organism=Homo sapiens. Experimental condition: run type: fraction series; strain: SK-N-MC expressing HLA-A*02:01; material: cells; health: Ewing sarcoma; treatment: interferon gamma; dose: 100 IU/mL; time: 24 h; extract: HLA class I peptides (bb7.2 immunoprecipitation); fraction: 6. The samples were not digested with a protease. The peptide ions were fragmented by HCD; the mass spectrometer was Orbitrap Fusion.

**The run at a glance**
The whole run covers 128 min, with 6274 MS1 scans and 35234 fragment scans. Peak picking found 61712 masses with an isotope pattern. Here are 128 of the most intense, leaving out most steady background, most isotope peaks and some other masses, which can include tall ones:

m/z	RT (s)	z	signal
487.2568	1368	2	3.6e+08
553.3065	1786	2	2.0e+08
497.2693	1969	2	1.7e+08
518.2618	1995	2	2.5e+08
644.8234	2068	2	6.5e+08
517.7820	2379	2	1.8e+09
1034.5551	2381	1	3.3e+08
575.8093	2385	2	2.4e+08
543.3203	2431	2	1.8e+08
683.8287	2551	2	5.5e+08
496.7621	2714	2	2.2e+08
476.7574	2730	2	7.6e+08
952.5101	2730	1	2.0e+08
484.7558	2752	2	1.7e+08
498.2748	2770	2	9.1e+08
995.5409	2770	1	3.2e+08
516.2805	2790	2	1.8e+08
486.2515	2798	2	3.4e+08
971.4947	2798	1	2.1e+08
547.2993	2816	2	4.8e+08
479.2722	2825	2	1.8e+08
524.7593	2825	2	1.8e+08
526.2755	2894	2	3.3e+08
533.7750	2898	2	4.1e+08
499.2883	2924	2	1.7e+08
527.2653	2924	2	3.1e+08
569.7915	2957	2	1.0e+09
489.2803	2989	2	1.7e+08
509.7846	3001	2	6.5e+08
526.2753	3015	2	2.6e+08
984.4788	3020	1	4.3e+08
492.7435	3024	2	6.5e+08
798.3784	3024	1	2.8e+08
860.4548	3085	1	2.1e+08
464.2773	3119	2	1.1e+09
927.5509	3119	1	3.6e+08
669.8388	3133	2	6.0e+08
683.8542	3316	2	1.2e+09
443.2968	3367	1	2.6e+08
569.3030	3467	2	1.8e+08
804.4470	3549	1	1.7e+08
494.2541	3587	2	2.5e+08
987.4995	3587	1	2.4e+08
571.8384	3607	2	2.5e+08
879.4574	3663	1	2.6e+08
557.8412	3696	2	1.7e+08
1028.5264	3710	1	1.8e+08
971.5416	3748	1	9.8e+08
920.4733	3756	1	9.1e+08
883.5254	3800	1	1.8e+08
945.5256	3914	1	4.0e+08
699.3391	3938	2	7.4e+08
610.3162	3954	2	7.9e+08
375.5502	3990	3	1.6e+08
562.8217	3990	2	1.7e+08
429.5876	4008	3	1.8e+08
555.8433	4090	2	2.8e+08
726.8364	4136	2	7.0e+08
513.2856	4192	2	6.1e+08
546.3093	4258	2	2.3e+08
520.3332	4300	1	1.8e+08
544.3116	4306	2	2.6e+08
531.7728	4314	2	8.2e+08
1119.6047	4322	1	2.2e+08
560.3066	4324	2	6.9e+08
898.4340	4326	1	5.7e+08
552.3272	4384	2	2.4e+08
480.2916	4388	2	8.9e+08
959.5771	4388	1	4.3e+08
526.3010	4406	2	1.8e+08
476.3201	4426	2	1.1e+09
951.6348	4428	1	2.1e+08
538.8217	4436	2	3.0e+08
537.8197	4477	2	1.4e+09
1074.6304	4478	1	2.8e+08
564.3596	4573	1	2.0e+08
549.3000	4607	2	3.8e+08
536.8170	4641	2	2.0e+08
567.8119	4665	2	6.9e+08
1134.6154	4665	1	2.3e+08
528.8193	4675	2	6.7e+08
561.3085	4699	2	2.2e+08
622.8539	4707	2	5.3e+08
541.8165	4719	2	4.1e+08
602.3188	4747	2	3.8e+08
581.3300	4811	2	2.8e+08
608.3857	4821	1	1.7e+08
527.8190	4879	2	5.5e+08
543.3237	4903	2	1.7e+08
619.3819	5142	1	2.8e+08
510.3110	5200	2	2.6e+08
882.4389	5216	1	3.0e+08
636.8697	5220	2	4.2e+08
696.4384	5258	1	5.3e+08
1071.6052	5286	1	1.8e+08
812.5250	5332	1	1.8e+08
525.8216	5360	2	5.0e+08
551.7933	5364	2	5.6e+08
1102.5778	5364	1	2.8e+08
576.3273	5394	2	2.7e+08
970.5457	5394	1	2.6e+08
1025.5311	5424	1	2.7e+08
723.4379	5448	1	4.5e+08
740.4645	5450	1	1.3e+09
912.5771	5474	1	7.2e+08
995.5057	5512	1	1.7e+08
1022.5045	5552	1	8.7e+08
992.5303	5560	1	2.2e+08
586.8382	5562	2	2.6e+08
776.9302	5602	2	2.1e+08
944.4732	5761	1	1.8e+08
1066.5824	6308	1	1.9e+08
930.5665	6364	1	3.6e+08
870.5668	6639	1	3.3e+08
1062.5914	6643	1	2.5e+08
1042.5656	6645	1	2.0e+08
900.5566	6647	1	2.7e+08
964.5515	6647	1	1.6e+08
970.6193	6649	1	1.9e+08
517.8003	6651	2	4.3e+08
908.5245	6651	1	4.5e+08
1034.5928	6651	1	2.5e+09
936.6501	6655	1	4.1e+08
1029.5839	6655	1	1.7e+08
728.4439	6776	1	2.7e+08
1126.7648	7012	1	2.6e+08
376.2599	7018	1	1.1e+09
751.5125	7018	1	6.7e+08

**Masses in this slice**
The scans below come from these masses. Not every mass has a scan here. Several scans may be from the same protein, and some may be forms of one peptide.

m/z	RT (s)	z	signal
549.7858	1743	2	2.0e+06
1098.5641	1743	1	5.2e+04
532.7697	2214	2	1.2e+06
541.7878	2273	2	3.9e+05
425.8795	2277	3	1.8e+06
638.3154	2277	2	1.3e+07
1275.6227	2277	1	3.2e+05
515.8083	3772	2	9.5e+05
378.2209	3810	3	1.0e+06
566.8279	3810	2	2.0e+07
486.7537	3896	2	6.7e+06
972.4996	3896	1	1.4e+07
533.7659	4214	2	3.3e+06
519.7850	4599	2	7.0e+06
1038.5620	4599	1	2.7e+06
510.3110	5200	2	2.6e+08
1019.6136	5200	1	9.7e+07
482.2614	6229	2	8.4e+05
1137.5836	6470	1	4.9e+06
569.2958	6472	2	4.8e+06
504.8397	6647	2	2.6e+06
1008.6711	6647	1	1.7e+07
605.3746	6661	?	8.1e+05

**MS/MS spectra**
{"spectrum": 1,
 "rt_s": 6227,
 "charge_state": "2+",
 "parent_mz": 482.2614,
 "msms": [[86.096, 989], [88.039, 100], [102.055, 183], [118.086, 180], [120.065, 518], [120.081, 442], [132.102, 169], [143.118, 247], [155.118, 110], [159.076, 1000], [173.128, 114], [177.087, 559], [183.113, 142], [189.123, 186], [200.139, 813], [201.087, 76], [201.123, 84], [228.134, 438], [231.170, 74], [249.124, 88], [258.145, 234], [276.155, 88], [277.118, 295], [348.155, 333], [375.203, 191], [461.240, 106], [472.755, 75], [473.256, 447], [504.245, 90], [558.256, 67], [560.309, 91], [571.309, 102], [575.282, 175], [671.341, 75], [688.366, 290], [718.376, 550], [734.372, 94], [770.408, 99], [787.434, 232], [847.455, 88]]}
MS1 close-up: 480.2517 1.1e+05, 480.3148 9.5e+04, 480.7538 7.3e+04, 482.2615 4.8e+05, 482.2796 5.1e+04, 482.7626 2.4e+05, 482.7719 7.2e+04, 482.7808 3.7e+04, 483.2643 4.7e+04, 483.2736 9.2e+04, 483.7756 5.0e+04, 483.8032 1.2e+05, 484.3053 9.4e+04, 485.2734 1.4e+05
Sequence: NLFEALVGT - 0.99
Interpreted peaks:
86.096	immonium L/I
102.055	y1-H2O
120.065	y1
120.081	immonium F
159.076	y2-H2O
177.087	y2
200.139	a2
201.087	int EA
228.134	b2
249.124	int FE-CO
258.145	y3-H2O
276.155	y3
277.118	int FE
348.155	int FEA
375.203	b3
461.240	int LFEA
473.256	parent-H2O^2
504.245	b4
558.256	b5-NH3
571.309	y6-H2O
575.282	b5
671.341	b6-NH3
688.366	b6
718.376	y7-H2O
770.408	b7-NH3
787.434	b7

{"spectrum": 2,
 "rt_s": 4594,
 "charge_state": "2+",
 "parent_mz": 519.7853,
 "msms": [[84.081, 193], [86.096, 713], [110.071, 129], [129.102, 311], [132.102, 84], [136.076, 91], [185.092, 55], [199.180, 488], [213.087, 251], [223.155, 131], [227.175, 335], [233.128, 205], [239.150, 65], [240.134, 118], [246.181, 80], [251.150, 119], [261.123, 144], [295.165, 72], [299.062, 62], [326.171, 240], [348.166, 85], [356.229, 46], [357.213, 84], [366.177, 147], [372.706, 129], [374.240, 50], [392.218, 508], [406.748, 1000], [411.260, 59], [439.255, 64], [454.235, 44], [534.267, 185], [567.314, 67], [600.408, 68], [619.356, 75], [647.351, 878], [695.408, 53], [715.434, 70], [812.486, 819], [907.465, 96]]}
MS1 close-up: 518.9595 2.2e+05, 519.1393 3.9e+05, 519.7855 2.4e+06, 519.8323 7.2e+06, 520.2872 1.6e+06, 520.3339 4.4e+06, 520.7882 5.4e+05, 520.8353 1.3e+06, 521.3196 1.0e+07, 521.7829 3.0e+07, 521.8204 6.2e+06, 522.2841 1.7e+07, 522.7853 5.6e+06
Sequence: HIDPALPYI - 0.99
Interpreted peaks:
86.096	immonium L/I
110.071	immonium H
132.102	y1
136.076	immonium Y
185.092	int DP-CO
213.087	int DP
223.155	a2
233.128	int PY-CO
251.150	b2
261.123	int PY
295.165	y2
326.171	int IDP
348.166	b3-H2O
366.177	b3
372.706	b7^2
392.218	y3
454.235	b8^2
534.267	b5
619.356	a6
647.351	b6
907.465	b8
Probable co-eluting peptide: LLPDLIQKV [z=2] - b2 227.175, y2 246.181, y3 374.240, b4 439.255, y5 600.408, y6 715.434, y7 812.486

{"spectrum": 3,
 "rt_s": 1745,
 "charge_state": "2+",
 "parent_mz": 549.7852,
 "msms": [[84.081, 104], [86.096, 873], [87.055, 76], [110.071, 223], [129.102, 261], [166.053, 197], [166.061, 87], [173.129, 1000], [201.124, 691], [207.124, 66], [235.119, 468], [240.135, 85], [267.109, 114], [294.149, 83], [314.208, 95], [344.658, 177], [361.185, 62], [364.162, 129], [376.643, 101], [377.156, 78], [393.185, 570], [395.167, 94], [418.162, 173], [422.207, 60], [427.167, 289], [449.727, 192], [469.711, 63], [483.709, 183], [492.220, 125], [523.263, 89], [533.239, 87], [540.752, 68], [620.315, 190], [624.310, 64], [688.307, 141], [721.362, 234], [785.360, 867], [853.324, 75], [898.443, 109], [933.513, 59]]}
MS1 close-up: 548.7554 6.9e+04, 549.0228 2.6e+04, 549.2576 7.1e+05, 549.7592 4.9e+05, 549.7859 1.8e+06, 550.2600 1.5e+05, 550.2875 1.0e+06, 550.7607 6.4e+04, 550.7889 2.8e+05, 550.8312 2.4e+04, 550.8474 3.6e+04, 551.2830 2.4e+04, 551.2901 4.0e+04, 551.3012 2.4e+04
Sequence: SLLPHEQKM[Oxidation] - 0.99
Interpreted peaks:
84.081	immonium K-NH3
86.096	immonium L/I
110.071	immonium H
166.053	y1
173.129	a2
201.124	b2
207.124	int PH-CO
235.119	int PH
267.109	int HE
294.149	y2
314.208	b3
344.658	y5^2
361.185	y6-CH4SO^2
364.162	int PHE
377.156	int HEQ-H2O
393.185	y6^2
395.167	int HEQ
422.207	y3
449.727	y7^2
492.220	int PHEQ
523.263	int HEQK
533.239	y4-H2O
620.315	int PHEQK
624.310	y5-CH4SO
688.307	y5
721.362	y6-CH4SO
785.360	y6
898.443	y7
933.513	b8

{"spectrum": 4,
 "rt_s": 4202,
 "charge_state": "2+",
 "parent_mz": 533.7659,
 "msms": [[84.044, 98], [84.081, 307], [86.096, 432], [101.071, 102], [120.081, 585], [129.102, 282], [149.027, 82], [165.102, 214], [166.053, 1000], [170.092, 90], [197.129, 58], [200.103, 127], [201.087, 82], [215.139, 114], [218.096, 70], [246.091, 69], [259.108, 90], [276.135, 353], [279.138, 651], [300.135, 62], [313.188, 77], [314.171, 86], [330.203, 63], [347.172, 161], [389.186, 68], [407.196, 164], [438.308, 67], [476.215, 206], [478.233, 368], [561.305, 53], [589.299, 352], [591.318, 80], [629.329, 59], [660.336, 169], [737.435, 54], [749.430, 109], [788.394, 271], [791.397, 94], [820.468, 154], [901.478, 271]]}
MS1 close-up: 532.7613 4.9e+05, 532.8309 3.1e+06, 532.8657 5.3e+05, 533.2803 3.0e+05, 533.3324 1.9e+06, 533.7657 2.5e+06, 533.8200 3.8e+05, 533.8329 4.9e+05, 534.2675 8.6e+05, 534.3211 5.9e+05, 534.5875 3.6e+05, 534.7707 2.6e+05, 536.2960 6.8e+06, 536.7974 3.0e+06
Sequence: FQAEIAQLM[Oxidation] - 0.99
Interpreted peaks:
84.044	immonium E-H2O
86.096	immonium L/I
101.071	immonium Q
120.081	immonium F
166.053	y1
200.103	int QA
201.087	int AE
215.139	y2-CH4SO
259.108	b2-NH3
276.135	b2
279.138	y2
313.188	int IAQ
314.171	int AEI
347.172	b3
389.186	y3-H2O
407.196	y3
476.215	b4
478.233	y4
561.305	a5
589.299	b5
591.318	y5
660.336	b6
788.394	b7
791.397	y7
901.478	b8

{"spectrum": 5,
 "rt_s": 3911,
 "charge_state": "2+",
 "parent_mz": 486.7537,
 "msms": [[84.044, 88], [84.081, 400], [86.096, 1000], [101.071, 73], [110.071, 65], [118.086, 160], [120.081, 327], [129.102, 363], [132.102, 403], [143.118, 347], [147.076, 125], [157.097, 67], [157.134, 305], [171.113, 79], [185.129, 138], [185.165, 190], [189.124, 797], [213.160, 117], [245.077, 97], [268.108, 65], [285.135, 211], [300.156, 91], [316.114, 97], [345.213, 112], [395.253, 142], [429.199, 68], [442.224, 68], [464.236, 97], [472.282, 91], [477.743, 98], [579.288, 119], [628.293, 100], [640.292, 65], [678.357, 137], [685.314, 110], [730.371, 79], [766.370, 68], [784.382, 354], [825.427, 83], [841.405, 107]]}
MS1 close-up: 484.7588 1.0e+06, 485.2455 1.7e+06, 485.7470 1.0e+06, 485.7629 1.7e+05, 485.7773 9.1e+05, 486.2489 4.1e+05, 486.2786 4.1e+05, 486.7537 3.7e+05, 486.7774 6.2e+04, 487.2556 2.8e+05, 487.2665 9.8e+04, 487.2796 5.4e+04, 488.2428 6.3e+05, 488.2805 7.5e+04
Sequence: ALDEAQGVGL - 0.99
Interpreted peaks:
84.044	immonium E-H2O
86.096	immonium L/I
101.071	immonium Q
129.102	int GV-CO
132.102	y1
157.097	int GV
157.134	a2
171.113	y2-H2O
185.129	b2
189.124	y2
245.077	int DE
300.156	b3
316.114	int DEA
345.213	y4
429.199	b4
477.743	parent-H2O^2
628.293	b6
685.314	b7
766.370	b8-H2O
784.382	b8
841.405	b9

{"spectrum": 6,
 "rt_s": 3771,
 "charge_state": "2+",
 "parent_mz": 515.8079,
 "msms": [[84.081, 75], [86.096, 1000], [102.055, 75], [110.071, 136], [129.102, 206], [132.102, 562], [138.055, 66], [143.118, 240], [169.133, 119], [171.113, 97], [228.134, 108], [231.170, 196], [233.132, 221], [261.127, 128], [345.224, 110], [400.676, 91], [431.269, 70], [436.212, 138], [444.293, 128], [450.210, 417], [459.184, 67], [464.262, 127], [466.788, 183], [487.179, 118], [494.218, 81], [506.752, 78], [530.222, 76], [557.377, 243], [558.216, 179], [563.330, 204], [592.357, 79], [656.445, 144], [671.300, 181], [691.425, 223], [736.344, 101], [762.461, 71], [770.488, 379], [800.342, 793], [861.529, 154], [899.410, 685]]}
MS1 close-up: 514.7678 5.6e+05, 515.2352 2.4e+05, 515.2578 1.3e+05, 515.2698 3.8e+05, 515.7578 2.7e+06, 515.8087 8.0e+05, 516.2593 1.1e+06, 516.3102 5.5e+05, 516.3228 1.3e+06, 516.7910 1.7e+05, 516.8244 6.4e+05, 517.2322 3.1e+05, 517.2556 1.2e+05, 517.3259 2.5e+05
Sequence: M[Oxidation]LNVLVRAV - 0.99
Interpreted peaks:
86.096	immonium L/I
171.113	y2-H2O
233.132	a2
261.127	b2
345.224	y3
444.293	y4
557.377	y5
656.445	y6
770.488	y7

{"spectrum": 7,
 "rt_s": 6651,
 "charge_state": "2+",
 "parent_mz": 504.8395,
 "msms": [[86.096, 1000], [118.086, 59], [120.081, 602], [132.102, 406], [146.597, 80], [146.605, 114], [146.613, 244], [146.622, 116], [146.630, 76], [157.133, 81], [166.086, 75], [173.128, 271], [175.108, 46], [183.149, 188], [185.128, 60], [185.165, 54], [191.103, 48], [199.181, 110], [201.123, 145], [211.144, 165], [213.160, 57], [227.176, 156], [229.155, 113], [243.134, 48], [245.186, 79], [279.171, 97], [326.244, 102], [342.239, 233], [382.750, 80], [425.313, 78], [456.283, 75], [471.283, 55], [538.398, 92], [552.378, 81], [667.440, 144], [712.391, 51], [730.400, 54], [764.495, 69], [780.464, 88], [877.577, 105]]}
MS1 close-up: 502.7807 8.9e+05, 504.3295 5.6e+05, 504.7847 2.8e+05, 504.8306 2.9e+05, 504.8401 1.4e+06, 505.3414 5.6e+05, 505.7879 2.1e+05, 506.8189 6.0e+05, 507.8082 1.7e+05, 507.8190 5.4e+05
Sequence: ILVVIEPLL - 0.99
Interpreted peaks:
86.096	immonium L/I
132.102	y1
183.149	int PL-CO
185.165	int LV-CO
199.181	a2
211.144	int PL
213.160	int LV
227.176	b2
243.134	int IE
245.186	y2
326.244	b3
342.239	y3
425.313	b4
471.283	y4
538.398	b5
667.440	b6
764.495	b7
877.577	b8

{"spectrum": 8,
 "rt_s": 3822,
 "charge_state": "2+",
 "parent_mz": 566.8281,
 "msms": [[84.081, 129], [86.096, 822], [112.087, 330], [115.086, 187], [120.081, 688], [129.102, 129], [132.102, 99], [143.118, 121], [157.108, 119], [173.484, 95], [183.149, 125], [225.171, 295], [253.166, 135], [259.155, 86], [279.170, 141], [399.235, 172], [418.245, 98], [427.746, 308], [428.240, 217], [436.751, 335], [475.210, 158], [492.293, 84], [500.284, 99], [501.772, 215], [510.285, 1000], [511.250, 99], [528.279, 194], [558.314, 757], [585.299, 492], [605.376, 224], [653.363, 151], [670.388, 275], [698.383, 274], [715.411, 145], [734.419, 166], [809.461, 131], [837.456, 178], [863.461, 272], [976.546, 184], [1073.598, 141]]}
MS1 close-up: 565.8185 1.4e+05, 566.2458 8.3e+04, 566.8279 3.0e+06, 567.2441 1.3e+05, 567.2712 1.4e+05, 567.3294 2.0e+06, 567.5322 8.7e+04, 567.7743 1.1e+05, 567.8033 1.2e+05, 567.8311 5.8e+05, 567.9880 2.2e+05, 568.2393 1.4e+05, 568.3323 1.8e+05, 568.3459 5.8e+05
Sequence: RLEEGIRFL - 0.99
Interpreted peaks:
86.096	immonium L/I
112.087	immonium R-NH3
120.081	immonium F
132.102	y1
253.166	b2-NH3
279.170	y2
399.235	b3
418.245	y3-NH3
427.746	b7^2
500.284	a4
511.250	b4-NH3
528.279	b4
558.314	parent-NH3^2
585.299	b5
605.376	y5
670.388	a6
698.383	b6
734.419	y6
837.456	b7-NH3
863.461	y7
976.546	y8

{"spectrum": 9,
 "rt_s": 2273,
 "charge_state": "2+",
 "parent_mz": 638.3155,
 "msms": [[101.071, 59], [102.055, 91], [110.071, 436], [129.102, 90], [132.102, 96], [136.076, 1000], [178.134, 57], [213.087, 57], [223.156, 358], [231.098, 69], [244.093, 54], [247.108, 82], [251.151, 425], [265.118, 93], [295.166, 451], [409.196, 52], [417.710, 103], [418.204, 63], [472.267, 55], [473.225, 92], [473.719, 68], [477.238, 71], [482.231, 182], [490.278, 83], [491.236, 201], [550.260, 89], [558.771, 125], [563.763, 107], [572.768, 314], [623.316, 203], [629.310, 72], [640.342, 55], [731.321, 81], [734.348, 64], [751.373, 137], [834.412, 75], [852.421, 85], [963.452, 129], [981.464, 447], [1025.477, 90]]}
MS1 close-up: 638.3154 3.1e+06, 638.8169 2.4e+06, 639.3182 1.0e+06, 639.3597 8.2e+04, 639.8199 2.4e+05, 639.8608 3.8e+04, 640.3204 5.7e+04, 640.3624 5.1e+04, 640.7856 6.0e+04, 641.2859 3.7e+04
Sequence: HLKEDQTEYL - 0.99
Interpreted peaks:
101.071	immonium Q
102.055	immonium E
110.071	immonium H
132.102	y1
136.076	immonium Y
213.087	int TE-H2O
223.156	a2
231.098	int TE
244.093	int DQ
251.151	b2
295.166	y2
417.710	b7-H2O^2
418.204	b7-NH3^2
482.231	b8-H2O^2
490.278	b4-H2O
491.236	b8^2
563.763	b9-H2O^2
572.768	b9^2
623.316	b5
629.310	parent-H2O^2
734.348	b6-NH3
751.373	b6
834.412	b7-H2O
852.421	b7
963.452	b8-H2O
981.464	b8
1025.477	y8

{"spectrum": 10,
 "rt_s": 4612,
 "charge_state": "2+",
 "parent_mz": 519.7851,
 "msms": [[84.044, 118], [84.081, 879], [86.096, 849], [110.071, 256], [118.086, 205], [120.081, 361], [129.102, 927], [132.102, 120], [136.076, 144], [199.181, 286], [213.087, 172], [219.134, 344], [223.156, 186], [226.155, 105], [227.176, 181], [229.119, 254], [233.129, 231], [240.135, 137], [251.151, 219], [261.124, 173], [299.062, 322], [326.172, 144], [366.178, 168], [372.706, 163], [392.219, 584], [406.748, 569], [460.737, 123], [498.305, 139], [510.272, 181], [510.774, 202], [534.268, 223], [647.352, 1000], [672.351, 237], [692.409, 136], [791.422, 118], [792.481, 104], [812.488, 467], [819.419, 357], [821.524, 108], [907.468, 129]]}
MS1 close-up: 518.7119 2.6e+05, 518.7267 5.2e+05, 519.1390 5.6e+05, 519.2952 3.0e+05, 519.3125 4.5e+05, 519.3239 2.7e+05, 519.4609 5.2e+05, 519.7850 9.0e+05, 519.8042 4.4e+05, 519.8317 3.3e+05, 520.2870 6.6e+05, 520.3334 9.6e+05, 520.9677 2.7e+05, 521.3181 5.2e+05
Same precursor as scan 2 and at about the same time. Shared peaks include that scan's b2, b3, b5, b6, b7^2, b8, y1 and y3.
Sequence: HIDPALPYI - 0.98
Interpreted peaks:
86.096	immonium L/I
110.071	immonium H
132.102	y1
136.076	immonium Y
223.156	a2
251.151	b2
326.172	int IDP
366.178	b3
372.706	b7^2
392.219	y3
534.268	b5
647.352	b6
907.468	b8

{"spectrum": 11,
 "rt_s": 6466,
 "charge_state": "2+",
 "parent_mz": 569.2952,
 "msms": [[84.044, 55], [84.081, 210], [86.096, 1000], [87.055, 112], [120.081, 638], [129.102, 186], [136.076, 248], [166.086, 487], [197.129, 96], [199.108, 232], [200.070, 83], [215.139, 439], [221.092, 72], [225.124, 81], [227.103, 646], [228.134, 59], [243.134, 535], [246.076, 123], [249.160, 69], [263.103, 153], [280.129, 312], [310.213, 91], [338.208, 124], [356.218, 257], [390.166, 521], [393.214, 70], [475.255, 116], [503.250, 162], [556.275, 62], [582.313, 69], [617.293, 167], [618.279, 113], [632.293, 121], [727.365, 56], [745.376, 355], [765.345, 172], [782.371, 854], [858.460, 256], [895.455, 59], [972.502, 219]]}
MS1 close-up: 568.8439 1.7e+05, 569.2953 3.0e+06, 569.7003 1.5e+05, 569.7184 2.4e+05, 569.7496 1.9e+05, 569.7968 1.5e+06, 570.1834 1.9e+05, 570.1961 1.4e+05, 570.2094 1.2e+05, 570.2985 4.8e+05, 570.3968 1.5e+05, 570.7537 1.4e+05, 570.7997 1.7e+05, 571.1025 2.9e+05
Sequence: ELIPEYLNF - 0.99
Interpreted peaks:
84.044	immonium E-H2O
86.096	immonium L/I
87.055	immonium N
120.081	immonium F
136.076	immonium Y
166.086	y1
199.108	int PE-CO
215.139	a2
225.124	b2-H2O
227.103	int PE
228.134	int LN
243.134	b2
263.103	y2-NH3
280.129	y2
338.208	b3-H2O
356.218	b3
390.166	int PEY
393.214	y3
503.250	int IPEY
556.275	y4
582.313	b5
617.293	int PEYLN
727.365	b6-H2O
745.376	b6
765.345	y6-NH3
782.371	y6
858.460	b7
895.455	y7
972.502	b8

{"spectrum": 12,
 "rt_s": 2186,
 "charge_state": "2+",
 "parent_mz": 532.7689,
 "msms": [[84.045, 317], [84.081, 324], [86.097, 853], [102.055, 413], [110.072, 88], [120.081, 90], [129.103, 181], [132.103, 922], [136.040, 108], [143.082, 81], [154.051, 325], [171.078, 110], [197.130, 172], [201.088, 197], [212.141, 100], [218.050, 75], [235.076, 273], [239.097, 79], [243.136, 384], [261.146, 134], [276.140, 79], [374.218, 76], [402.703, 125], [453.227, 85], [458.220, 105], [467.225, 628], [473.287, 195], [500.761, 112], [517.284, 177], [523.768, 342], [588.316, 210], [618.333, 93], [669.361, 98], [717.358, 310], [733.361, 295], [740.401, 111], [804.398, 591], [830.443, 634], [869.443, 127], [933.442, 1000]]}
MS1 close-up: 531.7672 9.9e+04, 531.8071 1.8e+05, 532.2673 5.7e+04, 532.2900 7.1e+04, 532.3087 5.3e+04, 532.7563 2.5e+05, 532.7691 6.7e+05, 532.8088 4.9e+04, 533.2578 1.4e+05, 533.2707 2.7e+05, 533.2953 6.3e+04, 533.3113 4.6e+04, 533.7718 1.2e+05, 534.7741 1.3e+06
Sequence: KM[Oxidation]LQTDAEL - 0.99
Interpreted peaks:
84.045	immonium E-H2O
84.081	immonium K-NH3
86.097	immonium L/I
102.055	immonium E
132.103	y1
201.088	int AE
212.141	b2-CH4SO
243.136	y2-H2O
261.146	y2
276.140	b2
402.703	b7^2
458.220	b8-H2O^2
467.225	b8^2
517.284	b4
523.768	parent-H2O^2
618.333	b5
669.361	b6-CH4SO
733.361	b6
740.401	b7-CH4SO
804.398	b7
869.443	b8-CH4SO
933.442	b8
Probable co-eluting peptide: SM[Oxidation]LEDVQRA [z=2] - b2 235.076, y3 374.218, y4 473.287, y5 588.316, y6 717.358, y7 830.443

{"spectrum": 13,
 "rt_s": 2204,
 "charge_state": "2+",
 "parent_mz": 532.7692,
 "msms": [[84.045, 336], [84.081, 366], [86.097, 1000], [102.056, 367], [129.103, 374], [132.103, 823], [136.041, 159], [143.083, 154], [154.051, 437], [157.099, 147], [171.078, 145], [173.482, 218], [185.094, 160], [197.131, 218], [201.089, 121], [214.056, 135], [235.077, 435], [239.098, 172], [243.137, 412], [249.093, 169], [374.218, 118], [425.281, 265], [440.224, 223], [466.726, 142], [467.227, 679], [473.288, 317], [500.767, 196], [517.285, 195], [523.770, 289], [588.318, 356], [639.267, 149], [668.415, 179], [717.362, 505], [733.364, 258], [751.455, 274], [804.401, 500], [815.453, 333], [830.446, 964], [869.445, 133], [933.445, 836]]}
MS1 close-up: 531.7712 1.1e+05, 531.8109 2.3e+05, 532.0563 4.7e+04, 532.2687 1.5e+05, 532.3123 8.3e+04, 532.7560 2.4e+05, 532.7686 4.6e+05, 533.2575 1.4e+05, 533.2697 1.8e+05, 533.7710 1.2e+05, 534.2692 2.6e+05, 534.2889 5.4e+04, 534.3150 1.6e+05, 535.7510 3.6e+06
The same precursor as scan 12 and at about the same time. The peaks in common include scan 12's b4, b6, b7, b8, b8^2 and y1.
Sequence: KM[Oxidation]LQTDAEL - 0.99
Interpreted peaks:
84.045	immonium E-H2O
84.081	immonium K-NH3
86.097	immonium L/I
102.056	immonium E
132.103	y1
243.137	y2-H2O
467.227	b8^2
517.285	b4
523.770	parent-H2O^2
733.364	b6
804.401	b7
869.445	b8-CH4SO
933.445	b8
Probable co-eluting peptide: SM[Oxidation]LEDVQRA [z=2] - b2 235.077, y3 374.218, y4 473.288, y5 588.318, y6 717.362, y7 830.446

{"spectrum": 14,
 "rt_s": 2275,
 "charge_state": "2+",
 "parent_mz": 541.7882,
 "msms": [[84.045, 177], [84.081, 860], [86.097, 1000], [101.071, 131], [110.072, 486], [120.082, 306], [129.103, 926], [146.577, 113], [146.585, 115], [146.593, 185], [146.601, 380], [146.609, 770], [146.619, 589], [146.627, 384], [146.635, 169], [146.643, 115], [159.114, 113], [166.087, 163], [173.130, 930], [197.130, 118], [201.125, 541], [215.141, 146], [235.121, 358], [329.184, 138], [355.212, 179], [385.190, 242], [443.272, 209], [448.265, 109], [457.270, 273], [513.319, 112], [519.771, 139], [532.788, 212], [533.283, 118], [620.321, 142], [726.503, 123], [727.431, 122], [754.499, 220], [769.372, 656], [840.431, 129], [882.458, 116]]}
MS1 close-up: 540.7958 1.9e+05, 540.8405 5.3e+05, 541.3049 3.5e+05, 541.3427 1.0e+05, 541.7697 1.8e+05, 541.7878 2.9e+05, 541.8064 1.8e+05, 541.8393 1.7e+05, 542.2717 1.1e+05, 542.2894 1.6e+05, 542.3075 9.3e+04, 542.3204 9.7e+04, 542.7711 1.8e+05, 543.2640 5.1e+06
Against scan 3, the neutral mass is about 15.99 Da lighter. Recurring here: that scan's b2. Moved by the same mass, divided by the ion's charge: that scan's y6 to 769.372, y6^2 to 385.190, y7 to 882.458.
Sequence: SLLPHEQKM - 0.70
Interpreted peaks:
84.045	immonium E-H2O
84.081	immonium K-NH3
86.097	immonium L/I
101.071	immonium Q
110.072	immonium H
173.130	a2
201.125	b2
385.190	y6^2
532.788	parent-H2O^2
533.283	parent-NH3^2
769.372	y6
882.458	y7

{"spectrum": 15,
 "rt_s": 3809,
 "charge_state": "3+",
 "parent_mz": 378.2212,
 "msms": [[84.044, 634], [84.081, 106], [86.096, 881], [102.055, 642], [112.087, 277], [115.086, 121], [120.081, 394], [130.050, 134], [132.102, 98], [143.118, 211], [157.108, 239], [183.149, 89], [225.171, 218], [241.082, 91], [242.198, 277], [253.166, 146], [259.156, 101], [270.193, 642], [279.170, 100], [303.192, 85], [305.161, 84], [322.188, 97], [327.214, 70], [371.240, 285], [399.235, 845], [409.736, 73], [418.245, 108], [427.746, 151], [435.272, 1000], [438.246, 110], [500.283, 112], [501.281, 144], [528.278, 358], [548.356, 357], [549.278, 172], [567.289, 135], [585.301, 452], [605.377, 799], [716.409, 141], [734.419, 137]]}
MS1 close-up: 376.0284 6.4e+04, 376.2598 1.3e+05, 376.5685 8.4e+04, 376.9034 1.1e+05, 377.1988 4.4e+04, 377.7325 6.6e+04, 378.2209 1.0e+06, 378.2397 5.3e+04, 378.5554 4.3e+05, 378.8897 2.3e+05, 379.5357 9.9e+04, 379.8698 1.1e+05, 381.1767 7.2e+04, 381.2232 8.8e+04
The same neutral mass as scan 8, at another charge and at about the same time. Recurring here: that scan's b3, b4, b5, b7^2, y1, y2, y5 and y6.
Sequence: RLEEGIRFL - 0.99
Interpreted peaks:
84.044	immonium E-H2O
86.096	immonium L/I
102.055	immonium E
112.087	immonium R-NH3
120.081	immonium F
132.102	y1
242.198	a2
253.166	b2-NH3
270.193	b2
279.170	y2
303.192	y5^2
327.214	int GIR
371.240	a3
399.235	b3
418.245	y3-NH3
427.746	b7^2
435.272	y3
500.283	a4
501.281	b8^2
528.278	b4
548.356	y4
567.289	b5-H2O
585.301	b5
605.377	y5
716.409	y6-H2O
734.419	y6

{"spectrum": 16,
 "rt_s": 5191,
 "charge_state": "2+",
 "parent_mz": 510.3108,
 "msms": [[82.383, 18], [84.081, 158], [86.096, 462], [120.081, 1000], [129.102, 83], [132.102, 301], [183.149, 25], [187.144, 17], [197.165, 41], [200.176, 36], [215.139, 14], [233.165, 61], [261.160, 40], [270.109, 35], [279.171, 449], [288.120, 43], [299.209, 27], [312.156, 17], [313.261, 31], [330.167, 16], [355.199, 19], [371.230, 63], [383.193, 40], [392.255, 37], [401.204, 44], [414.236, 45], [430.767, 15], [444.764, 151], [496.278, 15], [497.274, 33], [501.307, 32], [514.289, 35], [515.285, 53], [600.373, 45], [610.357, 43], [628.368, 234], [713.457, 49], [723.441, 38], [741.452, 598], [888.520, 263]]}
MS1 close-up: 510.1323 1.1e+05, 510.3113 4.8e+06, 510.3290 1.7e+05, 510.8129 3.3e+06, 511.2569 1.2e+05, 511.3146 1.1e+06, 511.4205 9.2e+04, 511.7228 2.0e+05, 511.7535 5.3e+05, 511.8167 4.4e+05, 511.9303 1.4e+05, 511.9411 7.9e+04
Sequence: KVADTILFL - 0.99
Interpreted peaks:
84.081	immonium K-NH3
86.096	immonium L/I
120.081	immonium F
132.102	y1
187.144	int TI-CO
200.176	a2
215.139	int TI
261.160	y2-H2O
270.109	int ADT-H2O
279.171	y2
288.120	int ADT
299.209	b3
312.156	int DTI-H2O
330.167	int DTI
371.230	b7^2
392.255	y3
401.204	int ADTI
414.236	b4
444.764	b8^2
497.274	b5-H2O
501.307	parent-H2O^2
515.285	b5
600.373	a6
610.357	b6-H2O
628.368	b6
713.457	a7
723.441	b7-H2O
741.452	b7
888.520	b8

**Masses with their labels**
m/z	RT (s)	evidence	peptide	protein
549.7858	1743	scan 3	SLLPHEQKM[Oxidation]	TSR1
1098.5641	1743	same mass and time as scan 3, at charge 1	SLLPHEQKM[Oxidation]	TSR1
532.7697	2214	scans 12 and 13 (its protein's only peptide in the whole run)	KM[Oxidation]LQTDAEL	HERC3 (rests on one peptide)
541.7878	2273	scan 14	SLLPHEQKM (uncertain)	TSR1, if the peptide is right
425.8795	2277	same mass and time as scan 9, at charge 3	HLKEDQTEYL	HSP90AB1 (or a close relative)
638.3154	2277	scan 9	HLKEDQTEYL	HSP90AB1 (or a close relative)
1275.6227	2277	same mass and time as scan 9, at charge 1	HLKEDQTEYL	HSP90AB1 (or a close relative)
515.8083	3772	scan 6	M[Oxidation]LNVLVRAV	IER2
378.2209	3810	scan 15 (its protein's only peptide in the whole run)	RLEEGIRFL	ZBTB25 (rests on one peptide)
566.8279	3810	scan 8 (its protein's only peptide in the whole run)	RLEEGIRFL	ZBTB25 (rests on one peptide)
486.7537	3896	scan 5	ALDEAQGVGL	SF3B1
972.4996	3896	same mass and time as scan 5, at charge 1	ALDEAQGVGL	SF3B1
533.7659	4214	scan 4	FQAEIAQLM[Oxidation]	HSP90AB1 (or a close relative)
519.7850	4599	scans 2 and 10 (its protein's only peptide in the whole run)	HIDPALPYI	DRAM2 (rests on one peptide)
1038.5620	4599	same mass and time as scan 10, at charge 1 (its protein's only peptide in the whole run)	HIDPALPYI	DRAM2 (rests on one peptide)
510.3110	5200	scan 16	KVADTILFL	TSR1
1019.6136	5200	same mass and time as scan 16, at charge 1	KVADTILFL	TSR1
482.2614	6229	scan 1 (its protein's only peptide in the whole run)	NLFEALVGT	ABRACL (rests on one peptide)
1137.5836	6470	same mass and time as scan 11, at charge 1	ELIPEYLNF	HSP90AB1 (or a close relative)
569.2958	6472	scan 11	ELIPEYLNF	HSP90AB1 (or a close relative)
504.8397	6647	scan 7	ILVVIEPLL	SF3B1
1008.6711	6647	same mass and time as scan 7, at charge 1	ILVVIEPLL	SF3B1
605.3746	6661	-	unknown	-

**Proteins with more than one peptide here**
- Scans 3 and 16: 2 peptides of Pre-rRNA-processing protein TSR1 homolog (TSR1, Q2NL82). These scans cover residues 151-159 and 583-591 of its 804 residues. Scan 14 may belong here too.
- Scans 4, 9 and 11: 3 peptides of Heat shock protein HSP 90-beta (HSP90AB1, P08238). These scans cover residues 17-25, 184-193 and 368-376 of its 724 residues. Each could also come from a close relative.
- Scans 5 and 7: 2 peptides of Splicing factor 3B subunit 1 (SF3B1, O75533). These scans cover residues 24-33 and 574-582 of its 1304 residues.